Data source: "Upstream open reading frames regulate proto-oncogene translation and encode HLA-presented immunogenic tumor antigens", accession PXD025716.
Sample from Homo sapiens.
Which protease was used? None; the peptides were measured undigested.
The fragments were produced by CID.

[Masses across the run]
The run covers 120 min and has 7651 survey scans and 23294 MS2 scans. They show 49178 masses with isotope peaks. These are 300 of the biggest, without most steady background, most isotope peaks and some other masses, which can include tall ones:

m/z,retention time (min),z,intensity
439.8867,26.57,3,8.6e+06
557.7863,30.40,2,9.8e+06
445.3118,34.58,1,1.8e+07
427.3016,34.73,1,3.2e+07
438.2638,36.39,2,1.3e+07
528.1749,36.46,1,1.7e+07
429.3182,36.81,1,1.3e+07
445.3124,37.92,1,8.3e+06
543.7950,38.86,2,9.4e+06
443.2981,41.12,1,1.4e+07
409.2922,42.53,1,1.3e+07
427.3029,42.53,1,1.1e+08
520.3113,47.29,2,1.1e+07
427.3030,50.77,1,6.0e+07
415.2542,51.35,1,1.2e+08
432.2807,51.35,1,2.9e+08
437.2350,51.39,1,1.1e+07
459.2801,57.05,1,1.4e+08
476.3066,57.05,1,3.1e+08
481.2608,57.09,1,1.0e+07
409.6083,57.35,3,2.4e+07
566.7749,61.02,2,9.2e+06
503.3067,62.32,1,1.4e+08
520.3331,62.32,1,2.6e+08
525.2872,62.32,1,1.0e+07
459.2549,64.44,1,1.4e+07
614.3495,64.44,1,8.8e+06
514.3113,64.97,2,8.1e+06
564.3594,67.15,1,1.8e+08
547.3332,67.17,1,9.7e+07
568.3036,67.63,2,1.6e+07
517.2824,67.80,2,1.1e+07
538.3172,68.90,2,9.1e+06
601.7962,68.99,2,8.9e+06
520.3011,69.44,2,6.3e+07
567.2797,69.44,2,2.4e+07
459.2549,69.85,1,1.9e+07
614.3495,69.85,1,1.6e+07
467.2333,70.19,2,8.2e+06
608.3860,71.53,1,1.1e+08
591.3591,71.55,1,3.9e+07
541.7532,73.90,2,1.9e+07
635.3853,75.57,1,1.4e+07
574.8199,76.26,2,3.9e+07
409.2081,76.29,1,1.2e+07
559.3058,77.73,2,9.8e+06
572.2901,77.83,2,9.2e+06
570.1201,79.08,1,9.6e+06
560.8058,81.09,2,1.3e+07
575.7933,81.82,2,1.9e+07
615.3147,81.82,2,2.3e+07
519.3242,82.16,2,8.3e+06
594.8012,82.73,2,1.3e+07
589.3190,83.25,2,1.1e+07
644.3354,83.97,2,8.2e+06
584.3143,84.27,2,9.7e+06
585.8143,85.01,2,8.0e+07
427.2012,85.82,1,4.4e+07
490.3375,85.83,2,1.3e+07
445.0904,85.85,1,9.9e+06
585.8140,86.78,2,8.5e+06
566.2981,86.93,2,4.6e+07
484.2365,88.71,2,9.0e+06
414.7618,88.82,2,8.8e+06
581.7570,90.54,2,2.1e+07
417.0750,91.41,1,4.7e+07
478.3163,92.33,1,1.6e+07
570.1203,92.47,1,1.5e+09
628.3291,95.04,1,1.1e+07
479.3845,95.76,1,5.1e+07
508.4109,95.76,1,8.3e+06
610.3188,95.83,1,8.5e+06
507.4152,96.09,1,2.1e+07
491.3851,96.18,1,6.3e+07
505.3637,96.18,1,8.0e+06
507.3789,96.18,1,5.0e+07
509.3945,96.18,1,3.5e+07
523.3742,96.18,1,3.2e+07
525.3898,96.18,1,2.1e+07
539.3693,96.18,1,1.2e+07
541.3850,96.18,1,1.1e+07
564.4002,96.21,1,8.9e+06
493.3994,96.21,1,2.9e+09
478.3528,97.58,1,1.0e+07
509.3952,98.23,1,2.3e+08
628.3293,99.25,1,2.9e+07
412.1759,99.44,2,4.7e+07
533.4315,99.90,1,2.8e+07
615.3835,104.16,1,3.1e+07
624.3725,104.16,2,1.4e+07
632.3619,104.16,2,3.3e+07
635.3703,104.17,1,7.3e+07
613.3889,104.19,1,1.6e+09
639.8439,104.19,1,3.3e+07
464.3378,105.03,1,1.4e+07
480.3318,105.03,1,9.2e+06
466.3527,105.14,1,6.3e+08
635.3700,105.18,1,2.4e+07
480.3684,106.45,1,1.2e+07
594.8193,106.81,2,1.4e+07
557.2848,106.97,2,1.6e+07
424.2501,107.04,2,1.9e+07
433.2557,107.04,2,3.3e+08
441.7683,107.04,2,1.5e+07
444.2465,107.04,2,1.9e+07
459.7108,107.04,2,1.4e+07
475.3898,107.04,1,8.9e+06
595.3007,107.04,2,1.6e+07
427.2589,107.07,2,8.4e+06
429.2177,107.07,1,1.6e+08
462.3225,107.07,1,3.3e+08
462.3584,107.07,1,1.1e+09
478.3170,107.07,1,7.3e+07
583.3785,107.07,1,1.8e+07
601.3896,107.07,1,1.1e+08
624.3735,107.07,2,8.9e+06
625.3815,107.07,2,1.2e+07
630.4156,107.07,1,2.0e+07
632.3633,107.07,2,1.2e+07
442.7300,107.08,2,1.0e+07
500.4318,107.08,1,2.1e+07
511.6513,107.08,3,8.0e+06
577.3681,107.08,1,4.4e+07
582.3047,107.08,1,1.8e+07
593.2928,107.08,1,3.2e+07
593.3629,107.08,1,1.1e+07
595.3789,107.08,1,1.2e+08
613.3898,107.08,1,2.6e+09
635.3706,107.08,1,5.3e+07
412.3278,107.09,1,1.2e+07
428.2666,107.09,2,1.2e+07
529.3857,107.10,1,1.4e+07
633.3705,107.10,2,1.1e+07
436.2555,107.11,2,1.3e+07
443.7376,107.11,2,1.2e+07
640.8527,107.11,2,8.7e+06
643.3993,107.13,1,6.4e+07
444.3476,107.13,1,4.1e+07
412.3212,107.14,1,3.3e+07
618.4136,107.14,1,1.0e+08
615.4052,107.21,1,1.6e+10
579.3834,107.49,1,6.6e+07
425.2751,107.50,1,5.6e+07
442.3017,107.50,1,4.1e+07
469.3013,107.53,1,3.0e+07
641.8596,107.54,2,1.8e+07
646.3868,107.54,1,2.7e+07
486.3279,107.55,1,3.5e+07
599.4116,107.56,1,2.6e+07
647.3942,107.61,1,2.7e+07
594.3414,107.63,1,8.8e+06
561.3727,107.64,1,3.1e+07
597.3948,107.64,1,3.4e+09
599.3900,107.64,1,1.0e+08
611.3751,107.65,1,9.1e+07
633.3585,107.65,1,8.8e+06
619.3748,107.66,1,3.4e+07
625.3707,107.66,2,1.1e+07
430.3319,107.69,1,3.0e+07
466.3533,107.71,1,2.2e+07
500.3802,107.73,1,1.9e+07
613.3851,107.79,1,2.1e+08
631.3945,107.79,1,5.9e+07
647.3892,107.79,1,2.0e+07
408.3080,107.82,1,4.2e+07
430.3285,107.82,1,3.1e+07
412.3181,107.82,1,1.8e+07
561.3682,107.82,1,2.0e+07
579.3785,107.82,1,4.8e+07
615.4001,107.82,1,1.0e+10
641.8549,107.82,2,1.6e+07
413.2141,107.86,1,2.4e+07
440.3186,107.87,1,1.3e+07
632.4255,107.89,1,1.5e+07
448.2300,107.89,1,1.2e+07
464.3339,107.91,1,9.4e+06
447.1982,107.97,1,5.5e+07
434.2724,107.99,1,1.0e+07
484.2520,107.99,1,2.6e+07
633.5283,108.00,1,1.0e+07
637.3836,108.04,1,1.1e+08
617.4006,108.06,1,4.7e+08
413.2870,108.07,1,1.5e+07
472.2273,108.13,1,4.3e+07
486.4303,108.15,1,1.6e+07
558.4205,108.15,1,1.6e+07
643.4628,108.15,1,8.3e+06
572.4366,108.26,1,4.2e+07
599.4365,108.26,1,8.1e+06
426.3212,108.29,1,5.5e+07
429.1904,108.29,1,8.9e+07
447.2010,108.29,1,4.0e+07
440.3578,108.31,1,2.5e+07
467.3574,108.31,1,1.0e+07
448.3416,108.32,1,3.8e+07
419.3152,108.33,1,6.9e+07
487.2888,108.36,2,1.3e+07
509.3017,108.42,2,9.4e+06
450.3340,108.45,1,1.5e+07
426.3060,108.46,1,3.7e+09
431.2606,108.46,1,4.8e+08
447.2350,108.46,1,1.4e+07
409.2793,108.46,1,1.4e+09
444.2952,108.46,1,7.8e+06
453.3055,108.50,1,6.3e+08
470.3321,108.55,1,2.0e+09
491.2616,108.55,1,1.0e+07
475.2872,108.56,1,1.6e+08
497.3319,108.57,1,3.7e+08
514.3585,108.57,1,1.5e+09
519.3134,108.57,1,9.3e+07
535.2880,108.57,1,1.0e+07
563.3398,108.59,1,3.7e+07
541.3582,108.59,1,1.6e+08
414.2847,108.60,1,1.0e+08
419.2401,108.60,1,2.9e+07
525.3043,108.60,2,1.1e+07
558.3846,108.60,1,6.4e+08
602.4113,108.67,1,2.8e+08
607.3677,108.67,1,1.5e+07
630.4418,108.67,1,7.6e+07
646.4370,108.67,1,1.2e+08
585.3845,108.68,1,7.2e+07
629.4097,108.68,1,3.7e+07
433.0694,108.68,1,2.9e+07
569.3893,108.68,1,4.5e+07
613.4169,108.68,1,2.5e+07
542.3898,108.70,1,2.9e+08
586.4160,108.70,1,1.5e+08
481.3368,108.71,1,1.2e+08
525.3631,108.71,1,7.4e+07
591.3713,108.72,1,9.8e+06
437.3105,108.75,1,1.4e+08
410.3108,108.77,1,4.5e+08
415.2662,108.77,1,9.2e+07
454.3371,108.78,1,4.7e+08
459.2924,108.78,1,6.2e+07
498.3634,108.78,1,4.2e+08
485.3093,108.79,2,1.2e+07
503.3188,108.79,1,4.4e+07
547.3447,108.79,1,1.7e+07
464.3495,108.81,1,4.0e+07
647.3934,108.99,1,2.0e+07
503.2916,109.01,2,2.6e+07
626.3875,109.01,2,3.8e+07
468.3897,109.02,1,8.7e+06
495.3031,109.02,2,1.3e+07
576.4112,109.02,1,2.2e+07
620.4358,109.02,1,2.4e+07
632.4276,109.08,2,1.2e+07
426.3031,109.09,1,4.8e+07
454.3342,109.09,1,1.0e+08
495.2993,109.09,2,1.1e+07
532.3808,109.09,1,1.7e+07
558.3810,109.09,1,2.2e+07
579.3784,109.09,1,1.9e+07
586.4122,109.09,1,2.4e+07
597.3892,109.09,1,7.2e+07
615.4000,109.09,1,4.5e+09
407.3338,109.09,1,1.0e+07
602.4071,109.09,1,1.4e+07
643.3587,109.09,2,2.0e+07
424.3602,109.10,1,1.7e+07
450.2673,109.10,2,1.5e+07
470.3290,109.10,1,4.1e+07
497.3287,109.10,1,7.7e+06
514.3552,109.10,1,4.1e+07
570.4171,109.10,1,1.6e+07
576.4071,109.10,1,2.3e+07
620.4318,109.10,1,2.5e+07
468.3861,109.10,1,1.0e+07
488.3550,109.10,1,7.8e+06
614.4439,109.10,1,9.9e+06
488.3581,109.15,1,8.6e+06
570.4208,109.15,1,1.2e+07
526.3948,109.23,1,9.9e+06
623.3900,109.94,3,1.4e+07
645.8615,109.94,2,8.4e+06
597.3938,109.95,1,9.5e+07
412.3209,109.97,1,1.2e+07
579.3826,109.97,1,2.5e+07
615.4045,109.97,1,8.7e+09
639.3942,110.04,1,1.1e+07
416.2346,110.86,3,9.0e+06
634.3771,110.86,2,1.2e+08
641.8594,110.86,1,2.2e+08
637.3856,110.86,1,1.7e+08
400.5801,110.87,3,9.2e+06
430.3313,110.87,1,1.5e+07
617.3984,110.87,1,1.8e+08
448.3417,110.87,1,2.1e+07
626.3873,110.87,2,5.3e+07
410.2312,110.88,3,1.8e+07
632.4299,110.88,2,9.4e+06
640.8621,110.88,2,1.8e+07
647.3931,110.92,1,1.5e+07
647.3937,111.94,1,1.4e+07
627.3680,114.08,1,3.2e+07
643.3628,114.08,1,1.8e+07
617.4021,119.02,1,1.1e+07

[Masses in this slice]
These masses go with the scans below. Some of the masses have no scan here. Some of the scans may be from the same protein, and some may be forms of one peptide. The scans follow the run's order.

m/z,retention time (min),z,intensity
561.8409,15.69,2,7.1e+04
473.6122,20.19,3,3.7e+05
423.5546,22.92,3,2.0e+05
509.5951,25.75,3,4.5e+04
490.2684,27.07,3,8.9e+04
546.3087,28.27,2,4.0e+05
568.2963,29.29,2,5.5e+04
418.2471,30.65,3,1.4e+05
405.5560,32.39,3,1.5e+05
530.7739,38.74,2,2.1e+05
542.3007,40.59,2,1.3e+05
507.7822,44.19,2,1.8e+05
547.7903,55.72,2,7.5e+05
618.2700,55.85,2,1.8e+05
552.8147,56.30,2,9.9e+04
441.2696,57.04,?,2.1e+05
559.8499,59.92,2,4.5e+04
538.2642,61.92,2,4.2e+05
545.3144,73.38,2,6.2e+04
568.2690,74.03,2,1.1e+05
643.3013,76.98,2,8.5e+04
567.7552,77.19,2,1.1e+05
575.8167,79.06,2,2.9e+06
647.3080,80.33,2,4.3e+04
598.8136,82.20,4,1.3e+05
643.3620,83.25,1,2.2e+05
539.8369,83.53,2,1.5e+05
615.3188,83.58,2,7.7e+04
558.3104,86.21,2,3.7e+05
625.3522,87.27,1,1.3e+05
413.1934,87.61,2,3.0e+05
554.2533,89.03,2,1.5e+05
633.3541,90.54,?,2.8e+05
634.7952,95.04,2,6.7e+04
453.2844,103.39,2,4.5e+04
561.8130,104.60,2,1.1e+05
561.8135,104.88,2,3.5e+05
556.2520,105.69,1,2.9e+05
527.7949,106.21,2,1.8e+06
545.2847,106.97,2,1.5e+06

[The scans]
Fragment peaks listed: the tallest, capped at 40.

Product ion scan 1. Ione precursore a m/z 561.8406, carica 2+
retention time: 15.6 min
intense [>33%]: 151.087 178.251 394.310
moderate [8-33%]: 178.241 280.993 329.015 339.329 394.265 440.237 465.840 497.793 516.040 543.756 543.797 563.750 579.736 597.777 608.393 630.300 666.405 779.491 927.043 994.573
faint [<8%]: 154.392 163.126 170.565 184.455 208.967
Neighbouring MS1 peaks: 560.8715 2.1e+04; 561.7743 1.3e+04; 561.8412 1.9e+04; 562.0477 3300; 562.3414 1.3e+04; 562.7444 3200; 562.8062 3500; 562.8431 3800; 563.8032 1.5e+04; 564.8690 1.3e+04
Likeliest peptide: KSQLIIHQR (tentative); or KSQLLLHQR (tentative)
Peaks accounted for, taking the likeliest candidate: {"y3": 440.237, "y8^2": 497.793, "y5": 666.405, "y6": 779.491, "y8": 994.573}

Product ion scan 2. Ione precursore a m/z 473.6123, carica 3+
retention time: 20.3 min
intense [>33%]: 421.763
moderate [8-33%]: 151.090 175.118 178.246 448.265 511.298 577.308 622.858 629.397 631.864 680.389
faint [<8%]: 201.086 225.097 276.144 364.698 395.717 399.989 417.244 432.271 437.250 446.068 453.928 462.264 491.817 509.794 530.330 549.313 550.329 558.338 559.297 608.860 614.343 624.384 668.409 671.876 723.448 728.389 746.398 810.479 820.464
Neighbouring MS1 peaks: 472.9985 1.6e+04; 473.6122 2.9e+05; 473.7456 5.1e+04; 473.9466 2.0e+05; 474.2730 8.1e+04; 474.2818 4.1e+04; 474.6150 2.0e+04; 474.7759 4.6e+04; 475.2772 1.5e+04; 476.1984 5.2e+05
Likeliest peptide: RYKEGRVILER (confident)
Peaks accounted for: {"y1": 175.118, "b6^2": 395.717, "y3": 417.244, "y7^2": 421.763, "b3": 448.265, "y4": 530.330, "a4": 549.313, "y9^2": 550.329, "b9^2": 558.338, "b4-18": 559.297, "b4": 577.308, "b10-17^2": 614.343, "b10^2": 622.858, "y5": 629.397, "y10^2": 631.864}

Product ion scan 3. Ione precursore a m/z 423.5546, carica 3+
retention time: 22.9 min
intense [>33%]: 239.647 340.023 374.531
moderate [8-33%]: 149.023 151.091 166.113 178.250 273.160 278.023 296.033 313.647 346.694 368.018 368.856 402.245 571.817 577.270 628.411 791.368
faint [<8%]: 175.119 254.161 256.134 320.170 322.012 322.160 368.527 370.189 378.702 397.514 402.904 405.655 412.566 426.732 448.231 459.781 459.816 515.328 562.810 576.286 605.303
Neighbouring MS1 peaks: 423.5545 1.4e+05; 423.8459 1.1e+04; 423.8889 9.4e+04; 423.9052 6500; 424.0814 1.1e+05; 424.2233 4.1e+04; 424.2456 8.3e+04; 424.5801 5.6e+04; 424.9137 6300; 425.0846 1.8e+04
Likeliest peptide: RYQEVDRRF (confident)
Peaks accounted for: {"y3^2": 239.647, "b2": 320.170, "y5^2": 346.694, "b3": 448.231, "y4-17": 576.286, "b4": 577.270, "b6": 791.368}

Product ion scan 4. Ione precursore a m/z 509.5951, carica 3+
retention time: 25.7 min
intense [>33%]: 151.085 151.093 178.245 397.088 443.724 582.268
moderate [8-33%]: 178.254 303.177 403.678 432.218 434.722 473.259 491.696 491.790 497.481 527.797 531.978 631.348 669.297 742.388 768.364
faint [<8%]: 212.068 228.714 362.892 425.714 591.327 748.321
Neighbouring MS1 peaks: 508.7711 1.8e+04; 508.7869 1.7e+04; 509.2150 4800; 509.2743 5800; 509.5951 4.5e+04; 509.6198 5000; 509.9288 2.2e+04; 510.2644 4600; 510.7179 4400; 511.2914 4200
Likeliest peptide: RYFDSVQAKEQR (confident)
Peaks accounted for: {"y2": 303.177, "y3": 432.218, "y8^2": 473.259, "b4": 582.268, "y5": 631.348, "b5": 669.297, "y6-17": 742.388, "b6": 768.364}

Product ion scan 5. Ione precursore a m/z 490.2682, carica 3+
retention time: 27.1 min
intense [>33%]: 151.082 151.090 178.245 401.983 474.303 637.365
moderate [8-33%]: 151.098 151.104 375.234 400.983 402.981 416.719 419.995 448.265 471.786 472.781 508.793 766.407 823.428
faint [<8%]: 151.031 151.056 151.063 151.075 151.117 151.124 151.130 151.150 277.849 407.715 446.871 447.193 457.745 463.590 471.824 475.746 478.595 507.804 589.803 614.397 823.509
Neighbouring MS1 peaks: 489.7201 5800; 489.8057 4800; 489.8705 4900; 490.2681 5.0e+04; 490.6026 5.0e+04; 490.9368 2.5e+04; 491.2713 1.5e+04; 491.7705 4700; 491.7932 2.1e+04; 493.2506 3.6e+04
Likeliest peptide: RYKPTGEYVTVR (confident)
Peaks accounted for: {"y3": 375.234, "b7-18^2": 407.715, "b7^2": 416.719, "b3": 448.265, "y4": 474.303, "y5": 637.365, "y6": 766.407, "y7": 823.428}

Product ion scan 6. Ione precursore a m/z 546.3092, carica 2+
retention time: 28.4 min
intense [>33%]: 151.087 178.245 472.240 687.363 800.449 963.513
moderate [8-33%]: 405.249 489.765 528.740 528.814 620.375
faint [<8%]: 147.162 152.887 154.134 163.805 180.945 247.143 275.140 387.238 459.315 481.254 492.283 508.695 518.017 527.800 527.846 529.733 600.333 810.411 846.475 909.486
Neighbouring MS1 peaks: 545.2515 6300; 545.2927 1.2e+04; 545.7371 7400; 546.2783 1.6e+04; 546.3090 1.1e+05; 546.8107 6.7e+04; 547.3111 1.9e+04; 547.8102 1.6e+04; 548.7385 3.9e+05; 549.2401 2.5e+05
Likeliest peptide: KYISKPENL (confident)
Peaks accounted for: {"b2-17": 275.140, "b3-18": 387.238, "b3": 405.249, "y4": 472.240, "b4": 492.283, "y5": 600.333, "b5": 620.375, "y6": 687.363, "y7": 800.449, "b7": 846.475, "y8": 963.513}

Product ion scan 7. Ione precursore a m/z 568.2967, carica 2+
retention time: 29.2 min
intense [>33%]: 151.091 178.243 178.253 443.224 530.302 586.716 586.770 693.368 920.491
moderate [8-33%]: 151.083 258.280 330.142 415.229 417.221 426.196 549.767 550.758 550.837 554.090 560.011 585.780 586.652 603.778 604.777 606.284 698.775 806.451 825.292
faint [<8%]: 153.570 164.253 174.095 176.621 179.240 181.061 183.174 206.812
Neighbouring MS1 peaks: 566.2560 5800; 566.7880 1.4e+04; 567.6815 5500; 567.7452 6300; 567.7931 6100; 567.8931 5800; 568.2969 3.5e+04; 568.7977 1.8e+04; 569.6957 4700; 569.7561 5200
Likeliest peptide: SQNIYIQNR (confident)
Peaks accounted for: {"b3": 330.142, "a4": 415.229, "y3": 417.221, "b4-17": 426.196, "b4": 443.224, "y4": 530.302, "b5": 606.284, "y5": 693.368, "y6": 806.451, "y7": 920.491}

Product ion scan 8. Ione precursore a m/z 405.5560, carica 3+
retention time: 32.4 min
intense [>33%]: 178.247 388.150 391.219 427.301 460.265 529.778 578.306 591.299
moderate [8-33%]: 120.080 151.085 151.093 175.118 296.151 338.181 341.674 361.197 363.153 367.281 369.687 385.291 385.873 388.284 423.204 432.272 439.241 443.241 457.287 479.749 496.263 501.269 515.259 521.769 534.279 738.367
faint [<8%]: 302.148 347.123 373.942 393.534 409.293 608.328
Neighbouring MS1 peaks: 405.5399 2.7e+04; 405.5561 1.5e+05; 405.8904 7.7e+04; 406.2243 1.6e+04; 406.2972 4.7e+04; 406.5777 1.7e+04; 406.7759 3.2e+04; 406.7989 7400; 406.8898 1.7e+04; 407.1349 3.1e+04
Likeliest peptide: RGFVFGGRYR (confident)
Peaks accounted for: {"imm. F": 120.080, "y1": 175.118, "y5-17^2": 296.151, "y2": 338.181, "b3": 361.197, "y6-17^2": 369.687, "a4": 432.272, "b8^2": 439.241, "b4-17": 443.241, "b4": 460.265, "y8^2": 501.269, "y9^2": 529.778, "y4-17": 534.279, "y5-17": 591.299, "y5": 608.328, "y6-17": 738.367}

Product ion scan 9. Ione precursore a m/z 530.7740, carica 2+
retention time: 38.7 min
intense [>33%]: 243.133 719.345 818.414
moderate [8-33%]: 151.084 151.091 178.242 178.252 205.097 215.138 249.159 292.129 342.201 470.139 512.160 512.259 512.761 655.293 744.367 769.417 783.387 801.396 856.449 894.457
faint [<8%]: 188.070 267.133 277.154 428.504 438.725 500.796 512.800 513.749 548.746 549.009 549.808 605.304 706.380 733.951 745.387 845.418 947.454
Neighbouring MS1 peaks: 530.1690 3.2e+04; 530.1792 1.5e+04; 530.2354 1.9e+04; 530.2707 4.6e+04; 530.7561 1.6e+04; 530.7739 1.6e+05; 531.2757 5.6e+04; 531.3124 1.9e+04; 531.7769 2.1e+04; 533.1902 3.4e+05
Likeliest peptide: IEVNGKQSW (confident)
Peaks accounted for: {"y1": 205.097, "a2": 215.138, "b2": 243.133, "y2": 292.129, "b3": 342.201, "y5": 605.304, "y6": 719.345, "b7": 769.417, "y7": 818.414, "b8": 856.449, "y8": 947.454}

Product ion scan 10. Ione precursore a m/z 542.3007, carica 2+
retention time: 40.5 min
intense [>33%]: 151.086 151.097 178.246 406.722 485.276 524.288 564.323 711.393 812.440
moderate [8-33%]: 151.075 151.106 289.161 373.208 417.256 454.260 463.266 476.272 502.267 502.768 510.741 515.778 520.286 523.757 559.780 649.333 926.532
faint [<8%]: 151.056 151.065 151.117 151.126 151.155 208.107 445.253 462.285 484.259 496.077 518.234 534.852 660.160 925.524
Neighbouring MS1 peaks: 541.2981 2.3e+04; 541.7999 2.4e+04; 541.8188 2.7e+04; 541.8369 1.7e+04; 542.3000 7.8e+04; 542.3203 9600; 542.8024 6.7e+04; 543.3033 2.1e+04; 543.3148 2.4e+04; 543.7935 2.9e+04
Likeliest peptide: GTLTFFKNR (confident)
Peaks accounted for: {"y2": 289.161, "b4": 373.208, "y6^2": 406.722, "y3": 417.256, "y7-18^2": 454.260, "y7^2": 463.266, "b5-18": 502.267, "int TFFK": 524.288, "y4": 564.323, "b6-18": 649.333, "y5": 711.393, "y6": 812.440, "y7": 925.524}

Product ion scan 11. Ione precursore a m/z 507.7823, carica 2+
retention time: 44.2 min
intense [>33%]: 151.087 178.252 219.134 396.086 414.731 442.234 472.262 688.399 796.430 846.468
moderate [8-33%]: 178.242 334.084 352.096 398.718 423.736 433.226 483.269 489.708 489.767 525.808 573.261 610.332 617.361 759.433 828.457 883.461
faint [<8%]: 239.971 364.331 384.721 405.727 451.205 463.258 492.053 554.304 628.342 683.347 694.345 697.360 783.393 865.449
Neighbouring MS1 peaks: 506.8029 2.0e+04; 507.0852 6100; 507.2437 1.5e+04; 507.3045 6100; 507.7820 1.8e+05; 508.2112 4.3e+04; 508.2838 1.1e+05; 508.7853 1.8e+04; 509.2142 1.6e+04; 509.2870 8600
Likeliest peptide: APSAARELSL (confident)
Peaks accounted for: {"b2-18": 151.087, "y2": 219.134, "b8^2": 398.718, "y8-18^2": 414.731, "y8^2": 423.736, "b9-18^2": 433.226, "b9^2": 442.234, "y9-18^2": 463.258, "y9^2": 472.262, "int PSAAR": 483.269, "b6": 554.304, "y5": 617.361, "b7": 683.347, "y6": 688.399, "y7": 759.433, "b8": 796.430, "y8-18": 828.457, "y8": 846.468, "b9-18": 865.449, "b9": 883.461}

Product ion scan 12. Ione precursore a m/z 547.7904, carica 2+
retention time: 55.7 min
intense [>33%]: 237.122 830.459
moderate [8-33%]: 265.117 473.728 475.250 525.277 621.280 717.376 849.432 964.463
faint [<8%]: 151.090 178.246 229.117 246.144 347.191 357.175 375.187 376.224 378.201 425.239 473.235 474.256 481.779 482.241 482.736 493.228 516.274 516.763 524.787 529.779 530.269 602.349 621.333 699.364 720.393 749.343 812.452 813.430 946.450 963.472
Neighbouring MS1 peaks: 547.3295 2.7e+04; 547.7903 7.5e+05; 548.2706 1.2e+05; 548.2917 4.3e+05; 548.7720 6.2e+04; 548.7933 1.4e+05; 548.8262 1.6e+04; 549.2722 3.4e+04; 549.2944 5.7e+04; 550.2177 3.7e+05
Likeliest peptide: TYLDKVENI (confident)
Peaks accounted for: {"y2-17": 229.117, "a2": 237.122, "y2": 246.144, "b2": 265.117, "y3-18": 357.175, "y3": 375.187, "b3": 378.201, "b8-18^2": 473.235, "b8-17^2": 473.728, "y4": 474.256, "b8^2": 482.241, "b4": 493.228, "y5": 602.349, "y6-18": 699.364, "y6": 717.376, "b6": 720.393, "y7-18": 812.452, "y7-17": 813.430, "y7": 830.459, "b7": 849.432, "b8-17": 946.450, "b8": 963.472}

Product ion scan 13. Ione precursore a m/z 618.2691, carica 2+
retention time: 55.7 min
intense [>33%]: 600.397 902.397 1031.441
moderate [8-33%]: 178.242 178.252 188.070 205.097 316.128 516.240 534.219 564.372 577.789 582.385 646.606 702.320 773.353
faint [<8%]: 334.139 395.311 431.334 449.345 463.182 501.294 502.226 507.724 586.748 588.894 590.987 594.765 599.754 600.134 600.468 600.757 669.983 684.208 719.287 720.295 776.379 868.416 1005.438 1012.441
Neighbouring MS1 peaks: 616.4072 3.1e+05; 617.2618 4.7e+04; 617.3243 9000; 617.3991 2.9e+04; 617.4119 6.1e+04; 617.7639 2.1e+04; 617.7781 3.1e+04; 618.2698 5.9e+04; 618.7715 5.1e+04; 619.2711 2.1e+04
Likeliest peptide: TEREWAEEW (confident)
Peaks accounted for: {"y1": 205.097, "y2-18": 316.128, "y2": 334.139, "y3": 463.182, "b4": 516.240, "y4": 534.219, "b5": 702.320, "y5": 720.295, "b6": 773.353, "b7": 902.397, "y7": 1005.438, "b8": 1031.441}

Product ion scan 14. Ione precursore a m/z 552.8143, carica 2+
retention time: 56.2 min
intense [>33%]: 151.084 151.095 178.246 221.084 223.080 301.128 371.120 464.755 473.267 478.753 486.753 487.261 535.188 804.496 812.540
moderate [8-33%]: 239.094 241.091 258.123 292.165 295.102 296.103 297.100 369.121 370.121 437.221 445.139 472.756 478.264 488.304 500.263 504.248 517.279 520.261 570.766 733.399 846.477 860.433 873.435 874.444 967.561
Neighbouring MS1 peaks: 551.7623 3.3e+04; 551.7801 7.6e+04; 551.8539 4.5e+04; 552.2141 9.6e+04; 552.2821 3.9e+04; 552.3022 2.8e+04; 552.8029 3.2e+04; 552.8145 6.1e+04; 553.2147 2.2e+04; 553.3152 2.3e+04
Likeliest peptide: HYAKLNFVI (confident)
Peaks accounted for: {"b2": 301.128, "b8-18^2": 478.264, "b8-17^2": 478.753, "b8^2": 487.261, "b4": 500.263, "y7": 804.496, "b7": 874.444, "y8": 967.561}

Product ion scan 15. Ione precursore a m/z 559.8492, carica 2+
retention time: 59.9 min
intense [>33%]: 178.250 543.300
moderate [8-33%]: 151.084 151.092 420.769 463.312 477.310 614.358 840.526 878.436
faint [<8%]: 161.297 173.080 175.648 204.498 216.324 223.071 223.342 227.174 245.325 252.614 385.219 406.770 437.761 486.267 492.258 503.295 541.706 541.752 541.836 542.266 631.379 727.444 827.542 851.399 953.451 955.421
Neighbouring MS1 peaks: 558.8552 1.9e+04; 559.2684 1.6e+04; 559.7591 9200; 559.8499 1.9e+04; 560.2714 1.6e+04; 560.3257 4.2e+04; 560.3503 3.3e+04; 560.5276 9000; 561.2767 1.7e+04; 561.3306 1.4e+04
Likeliest peptide: REVTKILLF (confident)
Peaks accounted for: {"b3": 385.219, "b7^2": 420.769, "b8^2": 477.310, "b4": 486.267, "b5": 614.358, "b6": 727.444, "b7": 840.526}

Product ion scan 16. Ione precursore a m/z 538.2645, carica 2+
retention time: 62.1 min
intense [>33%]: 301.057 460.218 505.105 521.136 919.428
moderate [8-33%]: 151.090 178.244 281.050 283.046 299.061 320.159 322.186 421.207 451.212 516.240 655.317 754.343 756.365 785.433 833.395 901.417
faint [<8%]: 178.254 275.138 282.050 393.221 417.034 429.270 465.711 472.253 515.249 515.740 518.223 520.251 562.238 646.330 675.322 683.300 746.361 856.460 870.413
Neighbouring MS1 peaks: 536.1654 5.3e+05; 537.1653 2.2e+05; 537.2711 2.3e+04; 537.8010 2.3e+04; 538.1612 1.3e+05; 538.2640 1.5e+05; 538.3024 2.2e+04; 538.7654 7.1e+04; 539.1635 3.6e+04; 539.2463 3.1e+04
Likeliest peptide: GVYTDFAFR (confident)
Peaks accounted for: {"b3": 320.159, "y2": 322.186, "y3": 393.221, "b4": 421.207, "y7-18^2": 451.212, "y7^2": 460.218, "b5-18": 518.223, "y5": 655.317, "b6": 683.300, "b7": 754.343, "y6": 756.365, "y7": 919.428}

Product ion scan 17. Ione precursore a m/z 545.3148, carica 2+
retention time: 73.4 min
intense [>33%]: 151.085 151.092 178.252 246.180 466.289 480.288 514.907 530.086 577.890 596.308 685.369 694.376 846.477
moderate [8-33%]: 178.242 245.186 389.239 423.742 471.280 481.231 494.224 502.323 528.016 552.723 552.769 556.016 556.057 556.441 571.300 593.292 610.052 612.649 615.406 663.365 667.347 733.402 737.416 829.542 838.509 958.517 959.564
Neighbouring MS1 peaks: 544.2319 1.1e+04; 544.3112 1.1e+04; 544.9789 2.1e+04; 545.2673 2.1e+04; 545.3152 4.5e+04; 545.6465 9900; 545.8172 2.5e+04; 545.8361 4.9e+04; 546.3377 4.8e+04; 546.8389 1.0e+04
Likeliest peptide: METLILKEL (fairly confident)
Peaks accounted for: {"y3": 389.239, "y8-17^2": 471.280, "y4": 502.323, "y5": 615.406, "y7": 829.542, "b8": 958.517}

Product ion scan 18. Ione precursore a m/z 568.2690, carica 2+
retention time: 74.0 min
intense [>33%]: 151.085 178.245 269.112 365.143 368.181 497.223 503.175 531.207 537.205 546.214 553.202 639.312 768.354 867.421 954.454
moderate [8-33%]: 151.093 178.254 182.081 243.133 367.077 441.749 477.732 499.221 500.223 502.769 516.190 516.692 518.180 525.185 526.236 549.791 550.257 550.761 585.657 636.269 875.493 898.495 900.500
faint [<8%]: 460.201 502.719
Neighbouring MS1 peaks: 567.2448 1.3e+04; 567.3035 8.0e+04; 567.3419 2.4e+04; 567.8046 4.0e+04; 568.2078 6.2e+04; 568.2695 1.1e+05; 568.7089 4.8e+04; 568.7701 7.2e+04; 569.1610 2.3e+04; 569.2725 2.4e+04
Likeliest peptide: QYYALEVSY (fairly confident); or YKYPSDISY (doubtful)
Peaks accounted for, taking the likeliest candidate: {"y1": 182.081, "y2": 269.112, "y3": 368.181, "y4": 497.223, "b5": 639.312, "b6": 768.354, "b7": 867.421, "b8": 954.454}

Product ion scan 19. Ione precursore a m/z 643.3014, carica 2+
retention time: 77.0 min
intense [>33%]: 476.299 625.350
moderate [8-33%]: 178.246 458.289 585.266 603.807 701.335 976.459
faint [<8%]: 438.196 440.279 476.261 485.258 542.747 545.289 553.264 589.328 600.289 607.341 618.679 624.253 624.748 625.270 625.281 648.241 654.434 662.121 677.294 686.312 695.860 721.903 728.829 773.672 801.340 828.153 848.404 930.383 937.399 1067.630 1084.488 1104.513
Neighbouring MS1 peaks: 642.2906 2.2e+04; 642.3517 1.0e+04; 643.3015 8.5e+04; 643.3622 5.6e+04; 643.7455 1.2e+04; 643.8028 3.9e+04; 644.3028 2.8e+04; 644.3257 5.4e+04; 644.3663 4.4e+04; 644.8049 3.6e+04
Likeliest peptide: LEIEDTFQQY (confident)
Peaks accounted for: {"y3": 438.196, "b4": 485.258, "y4": 585.266, "b5": 600.289, "y5": 686.312, "b6": 701.335, "y6": 801.340, "b7": 848.404, "y7": 930.383, "b8": 976.459, "b9": 1104.513}

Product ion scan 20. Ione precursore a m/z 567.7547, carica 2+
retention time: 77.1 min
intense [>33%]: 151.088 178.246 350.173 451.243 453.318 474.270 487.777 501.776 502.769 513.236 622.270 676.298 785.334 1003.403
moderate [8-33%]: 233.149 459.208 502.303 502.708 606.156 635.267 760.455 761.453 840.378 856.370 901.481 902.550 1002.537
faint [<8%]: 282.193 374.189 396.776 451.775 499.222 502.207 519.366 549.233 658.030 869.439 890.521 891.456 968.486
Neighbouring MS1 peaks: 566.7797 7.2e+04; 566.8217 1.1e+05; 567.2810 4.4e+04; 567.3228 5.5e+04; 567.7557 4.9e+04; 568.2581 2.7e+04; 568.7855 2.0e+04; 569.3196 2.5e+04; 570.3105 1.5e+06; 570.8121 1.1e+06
Likeliest peptide: SEIEYYAM[+15.9949]L (confident)
Peaks accounted for: {"y3": 350.173, "b4": 459.208, "y4": 513.236, "b5": 622.270, "y5": 676.298, "b6": 785.334, "b7": 856.370, "b8": 1003.403}

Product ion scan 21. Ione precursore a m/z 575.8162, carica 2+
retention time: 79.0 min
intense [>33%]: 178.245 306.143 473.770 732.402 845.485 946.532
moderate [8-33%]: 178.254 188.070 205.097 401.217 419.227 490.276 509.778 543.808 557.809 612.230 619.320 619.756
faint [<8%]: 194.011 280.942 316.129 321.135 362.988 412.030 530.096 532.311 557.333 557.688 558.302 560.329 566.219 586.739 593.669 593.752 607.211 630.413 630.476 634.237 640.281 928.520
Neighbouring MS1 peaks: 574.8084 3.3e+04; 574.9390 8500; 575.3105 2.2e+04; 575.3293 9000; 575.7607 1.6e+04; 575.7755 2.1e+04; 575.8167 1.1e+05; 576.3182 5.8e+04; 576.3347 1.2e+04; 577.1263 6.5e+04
Likeliest peptide: RYAVEILTW (confident)
Peaks accounted for: {"y1": 205.097, "y2": 306.143, "y3-18": 401.217, "y3": 419.227, "b8^2": 473.770, "b4": 490.276, "y4": 532.311, "b5": 619.320, "b6": 732.402, "b7": 845.485, "b8-18": 928.520, "b8": 946.532}

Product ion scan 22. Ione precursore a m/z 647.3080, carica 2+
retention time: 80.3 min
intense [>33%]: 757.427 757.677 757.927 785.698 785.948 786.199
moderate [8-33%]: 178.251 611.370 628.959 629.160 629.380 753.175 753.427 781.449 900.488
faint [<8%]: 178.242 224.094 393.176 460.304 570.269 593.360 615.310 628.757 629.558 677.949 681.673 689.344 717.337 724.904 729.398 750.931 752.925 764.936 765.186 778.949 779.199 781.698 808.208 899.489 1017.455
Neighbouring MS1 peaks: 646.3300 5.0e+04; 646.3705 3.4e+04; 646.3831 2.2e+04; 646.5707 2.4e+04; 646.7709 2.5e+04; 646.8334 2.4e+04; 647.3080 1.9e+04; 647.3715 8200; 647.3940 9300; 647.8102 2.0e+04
Likeliest peptide: IYNWFTRM[+15.9949]F (fairly confident)
Peaks accounted for: {"y4": 570.269, "precursor-64^2": 615.310, "y5": 717.337, "y7": 1017.455}

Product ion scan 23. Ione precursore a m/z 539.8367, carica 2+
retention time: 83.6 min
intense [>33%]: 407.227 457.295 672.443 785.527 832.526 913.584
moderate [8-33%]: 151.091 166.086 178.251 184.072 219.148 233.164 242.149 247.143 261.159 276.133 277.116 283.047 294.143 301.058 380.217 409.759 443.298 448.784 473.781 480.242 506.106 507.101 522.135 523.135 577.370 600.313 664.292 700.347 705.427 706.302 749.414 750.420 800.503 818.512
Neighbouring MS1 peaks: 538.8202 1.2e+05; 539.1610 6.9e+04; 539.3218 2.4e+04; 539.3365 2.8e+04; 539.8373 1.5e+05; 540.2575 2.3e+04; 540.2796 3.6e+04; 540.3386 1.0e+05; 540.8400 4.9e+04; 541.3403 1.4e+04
Likeliest peptide: VFAKILIQF (confident)
Peaks accounted for: {"y1": 166.086, "a2": 219.148, "int IQ": 242.149, "b2": 247.143, "y2-18": 276.133, "y2-17": 277.116, "y2": 294.143, "y3": 407.227, "b8-17^2": 448.784, "b8^2": 457.295, "b6": 672.443, "b7": 785.527, "y7": 832.526, "b8": 913.584}
Probably mixed in: LFIQGKLLF (2+), giving b2 261.159, y5 577.370, y6 705.427, b7 800.503, y7 818.512

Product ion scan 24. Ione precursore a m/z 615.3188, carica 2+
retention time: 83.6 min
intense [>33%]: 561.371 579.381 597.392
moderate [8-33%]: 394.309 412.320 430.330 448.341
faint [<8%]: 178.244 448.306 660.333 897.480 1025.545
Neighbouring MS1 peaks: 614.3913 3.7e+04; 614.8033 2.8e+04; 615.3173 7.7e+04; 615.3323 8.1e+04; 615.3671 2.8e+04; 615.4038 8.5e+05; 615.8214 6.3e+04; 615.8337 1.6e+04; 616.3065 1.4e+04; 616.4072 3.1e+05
Likeliest peptide: AEILSHVFQW (tentative)
Peaks accounted for: {"b8": 897.480, "b9": 1025.545}

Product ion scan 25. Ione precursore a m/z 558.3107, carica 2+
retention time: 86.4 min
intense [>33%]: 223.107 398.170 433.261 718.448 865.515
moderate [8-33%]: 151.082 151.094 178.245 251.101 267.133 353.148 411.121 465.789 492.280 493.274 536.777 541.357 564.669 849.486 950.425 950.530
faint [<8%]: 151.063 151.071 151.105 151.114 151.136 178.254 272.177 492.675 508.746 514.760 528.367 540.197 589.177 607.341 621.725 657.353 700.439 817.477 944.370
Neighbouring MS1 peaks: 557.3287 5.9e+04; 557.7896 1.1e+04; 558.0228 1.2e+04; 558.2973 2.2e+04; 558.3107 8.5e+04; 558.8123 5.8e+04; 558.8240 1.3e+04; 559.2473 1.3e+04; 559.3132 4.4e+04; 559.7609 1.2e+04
Likeliest peptide: SYFPKILTF (confident)
Peaks accounted for: {"a2": 223.107, "b2": 251.101, "y2": 267.133, "b3": 398.170, "y7^2": 433.261, "y6-18": 700.439, "y6": 718.448, "b7": 849.486, "y7": 865.515, "b8": 950.530}

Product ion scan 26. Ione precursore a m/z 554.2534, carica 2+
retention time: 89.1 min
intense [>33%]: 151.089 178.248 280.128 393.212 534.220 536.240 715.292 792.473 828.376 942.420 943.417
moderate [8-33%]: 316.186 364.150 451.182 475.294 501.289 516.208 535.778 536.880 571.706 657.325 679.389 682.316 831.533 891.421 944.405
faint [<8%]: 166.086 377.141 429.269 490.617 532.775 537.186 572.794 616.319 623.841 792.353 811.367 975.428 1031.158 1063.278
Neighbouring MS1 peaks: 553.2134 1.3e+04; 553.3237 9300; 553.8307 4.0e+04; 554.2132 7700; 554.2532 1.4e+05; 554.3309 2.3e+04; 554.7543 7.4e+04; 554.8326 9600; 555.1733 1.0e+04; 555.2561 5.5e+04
Likeliest peptide: SEFSTYLNF (confident)
Peaks accounted for: {"y1": 166.086, "y2": 280.128, "b3": 364.150, "y3": 393.212, "b4": 451.182, "b5-18": 534.220, "y5": 657.325, "b6": 715.292, "b7": 828.376, "y7": 891.421, "b8": 942.420, "b8+i": 943.417}

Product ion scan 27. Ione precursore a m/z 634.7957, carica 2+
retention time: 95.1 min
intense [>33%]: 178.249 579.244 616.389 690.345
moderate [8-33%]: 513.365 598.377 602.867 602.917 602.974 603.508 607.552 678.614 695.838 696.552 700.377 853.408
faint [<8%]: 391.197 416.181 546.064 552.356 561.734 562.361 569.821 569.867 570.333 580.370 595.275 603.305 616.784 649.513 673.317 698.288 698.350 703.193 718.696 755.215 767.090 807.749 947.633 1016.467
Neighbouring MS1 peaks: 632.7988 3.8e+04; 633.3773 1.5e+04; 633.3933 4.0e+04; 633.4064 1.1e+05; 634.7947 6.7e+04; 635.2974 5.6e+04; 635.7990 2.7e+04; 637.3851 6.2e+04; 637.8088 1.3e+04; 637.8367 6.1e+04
Likeliest peptide: NYIEGLYYSF (fairly confident)
Peaks accounted for: {"b3": 391.197, "y3": 416.181, "y4": 579.244, "b6-17": 673.317, "b6": 690.345, "b7": 853.408, "b8": 1016.467}

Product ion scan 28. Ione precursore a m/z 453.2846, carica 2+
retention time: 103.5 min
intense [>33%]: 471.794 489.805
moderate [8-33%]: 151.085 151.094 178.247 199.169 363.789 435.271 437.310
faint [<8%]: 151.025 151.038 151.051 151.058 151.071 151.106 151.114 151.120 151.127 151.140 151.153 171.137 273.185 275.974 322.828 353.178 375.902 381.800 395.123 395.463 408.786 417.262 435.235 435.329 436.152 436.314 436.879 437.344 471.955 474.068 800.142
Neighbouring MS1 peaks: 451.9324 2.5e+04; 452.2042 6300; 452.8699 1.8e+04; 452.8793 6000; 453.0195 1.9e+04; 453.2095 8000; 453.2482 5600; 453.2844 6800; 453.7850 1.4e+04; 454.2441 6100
Likeliest peptide: unknown

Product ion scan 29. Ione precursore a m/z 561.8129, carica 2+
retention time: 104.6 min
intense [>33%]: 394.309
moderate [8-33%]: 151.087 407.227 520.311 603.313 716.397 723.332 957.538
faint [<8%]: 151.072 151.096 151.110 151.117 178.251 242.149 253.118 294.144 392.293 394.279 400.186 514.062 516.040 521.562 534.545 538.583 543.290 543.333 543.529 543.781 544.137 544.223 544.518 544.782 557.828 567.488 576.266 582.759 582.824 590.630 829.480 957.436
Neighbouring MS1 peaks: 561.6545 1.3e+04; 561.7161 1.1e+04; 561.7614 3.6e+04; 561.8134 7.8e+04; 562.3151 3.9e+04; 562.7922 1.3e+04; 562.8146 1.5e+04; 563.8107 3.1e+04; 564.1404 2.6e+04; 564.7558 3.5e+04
Likeliest peptide: IFQDVLLQF (leaning); or ASTPFVLLQF (doubtful)
Peaks accounted for, taking the likeliest candidate: {"y2": 294.144, "y3": 407.227, "y4": 520.311, "b5": 603.313, "b6": 716.397, "b7": 829.480, "b8": 957.538}

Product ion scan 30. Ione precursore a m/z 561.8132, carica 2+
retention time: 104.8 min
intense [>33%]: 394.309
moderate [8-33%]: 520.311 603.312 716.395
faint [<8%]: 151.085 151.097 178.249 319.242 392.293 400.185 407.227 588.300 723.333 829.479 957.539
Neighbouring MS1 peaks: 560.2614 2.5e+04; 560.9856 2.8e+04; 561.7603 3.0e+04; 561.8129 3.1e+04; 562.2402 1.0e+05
Likeliest peptide: IFQDVLLQF (leaning); or ASTPFVLLQF (doubtful)
Peaks accounted for, taking the likeliest candidate: {"y3": 407.227, "y4": 520.311, "b5": 603.312, "b6": 716.395, "b7": 829.479, "b8": 957.539}

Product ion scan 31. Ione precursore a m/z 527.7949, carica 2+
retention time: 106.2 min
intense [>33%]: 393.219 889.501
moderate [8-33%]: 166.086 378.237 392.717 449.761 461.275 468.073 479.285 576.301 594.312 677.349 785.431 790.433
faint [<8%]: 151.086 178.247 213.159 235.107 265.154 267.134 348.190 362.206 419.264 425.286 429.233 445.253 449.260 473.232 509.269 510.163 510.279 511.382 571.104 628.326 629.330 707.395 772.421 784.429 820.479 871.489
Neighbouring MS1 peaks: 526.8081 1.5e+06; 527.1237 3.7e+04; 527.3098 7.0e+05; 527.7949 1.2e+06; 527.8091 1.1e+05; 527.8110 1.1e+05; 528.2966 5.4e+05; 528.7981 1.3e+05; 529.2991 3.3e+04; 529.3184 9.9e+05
Likeliest peptide: AYILDTLVF (confident)
Peaks accounted for: {"y1": 166.086, "int LV": 213.159, "b2": 235.107, "y2": 265.154, "b3": 348.190, "y3": 378.237, "int DTLV": 429.233, "b4": 461.275, "y4": 479.285, "b5": 576.301, "y5": 594.312, "b6": 677.349, "y6": 707.395, "b7-18": 772.421, "b7": 790.433, "y7": 820.479, "b8-18": 871.489, "b8": 889.501}

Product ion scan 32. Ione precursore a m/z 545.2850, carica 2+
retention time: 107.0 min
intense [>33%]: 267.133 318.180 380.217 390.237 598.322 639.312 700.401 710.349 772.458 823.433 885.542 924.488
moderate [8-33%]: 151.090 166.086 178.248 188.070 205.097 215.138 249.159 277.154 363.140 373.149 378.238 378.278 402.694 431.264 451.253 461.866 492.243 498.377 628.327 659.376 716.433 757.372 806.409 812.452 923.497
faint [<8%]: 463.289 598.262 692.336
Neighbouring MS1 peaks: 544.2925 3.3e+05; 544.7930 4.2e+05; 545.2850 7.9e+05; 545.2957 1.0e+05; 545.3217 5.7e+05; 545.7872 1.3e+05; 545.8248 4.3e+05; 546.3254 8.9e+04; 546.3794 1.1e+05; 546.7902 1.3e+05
Likeliest peptide: TYNIFAITF (confident)
Peaks accounted for: {"y1": 166.086, "y2": 267.133, "y3": 380.217, "y4": 451.253, "b4": 492.243, "y5": 598.322, "b5": 639.312, "b6-18": 692.336, "b6": 710.349, "b7-17": 806.409, "b7": 823.433, "b8": 924.488}

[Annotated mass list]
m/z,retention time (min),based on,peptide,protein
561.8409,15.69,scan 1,KSQLIIHQR (I or L uncertain),ZNF182 (or a close relative)
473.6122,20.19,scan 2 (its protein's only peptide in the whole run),RYKEGRVILER,YPEL5 (rests on one peptide)
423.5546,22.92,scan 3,RYQEVDRRF,YTHDC1
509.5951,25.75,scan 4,RYFDSVQAKEQR,UBR2
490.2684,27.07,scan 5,RYKPTGEYVTVR,STRADA
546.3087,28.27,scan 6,KYISKPENL,CAB39L (or a close relative)
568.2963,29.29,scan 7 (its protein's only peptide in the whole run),SQNIYIQNR,PKP2 (rests on one peptide)
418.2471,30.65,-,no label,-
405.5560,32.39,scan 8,RGFVFGGRYR,KLHDC2
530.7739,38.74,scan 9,IEVNGKQSW,RIPOR2
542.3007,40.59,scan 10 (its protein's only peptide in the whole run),GTLTFFKNR,SPSB3 (rests on one peptide)
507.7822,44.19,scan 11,APSAARELSL,STN1
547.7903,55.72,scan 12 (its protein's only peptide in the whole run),TYLDKVENI,IFIT1 (rests on one peptide)
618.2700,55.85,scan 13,TEREWAEEW,CBFA2T3
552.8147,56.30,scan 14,HYAKLNFVI,ZMYM1
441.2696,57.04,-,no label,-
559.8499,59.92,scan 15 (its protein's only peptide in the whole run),REVTKILLF,SDAD1 (rests on one peptide)
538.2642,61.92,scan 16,GVYTDFAFR,NOL9
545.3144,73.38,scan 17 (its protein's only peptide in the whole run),METLILKEL,CCNB2 (rests on one peptide)
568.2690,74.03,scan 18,QYYALEVSY,COPS5
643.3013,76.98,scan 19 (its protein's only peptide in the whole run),LEIEDTFQQY,ERI1 (rests on one peptide)
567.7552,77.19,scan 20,SEIEYYAM[+15.9949]L,RPL30
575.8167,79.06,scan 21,RYAVEILTW,UBR2
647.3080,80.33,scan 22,IYNWFTRM[+15.9949]F,FOXP1 (or a close relative)
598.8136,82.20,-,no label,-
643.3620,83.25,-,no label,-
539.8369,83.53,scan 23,VFAKILIQF,SLC35B1
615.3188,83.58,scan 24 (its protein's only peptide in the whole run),AEILSHVFQW (uncertain),"CASP10, if the peptide is right (rests on one peptide)"
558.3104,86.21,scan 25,SYFPKILTF,SLC39A8
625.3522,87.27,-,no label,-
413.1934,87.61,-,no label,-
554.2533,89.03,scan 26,SEFSTYLNF,CSNK1E
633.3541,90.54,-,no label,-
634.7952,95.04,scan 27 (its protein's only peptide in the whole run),NYIEGLYYSF,KCNK5 (rests on one peptide)
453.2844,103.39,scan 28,no label,-
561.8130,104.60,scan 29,IFQDVLLQF (uncertain),"MED12, if the peptide is right"
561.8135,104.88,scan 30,IFQDVLLQF (uncertain),"MED12, if the peptide is right"
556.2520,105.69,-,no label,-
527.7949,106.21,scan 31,AYILDTLVF,TNPO1
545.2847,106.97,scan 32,TYNIFAITF,UBR2

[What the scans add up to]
- Scans 4, 21 and 32: 3 peptides of E3 ubiquitin-protein ligase UBR2 (UBR2, Q8IWV8). These scans cover residues 191-208 and 1179-1190 of its 1755 residues.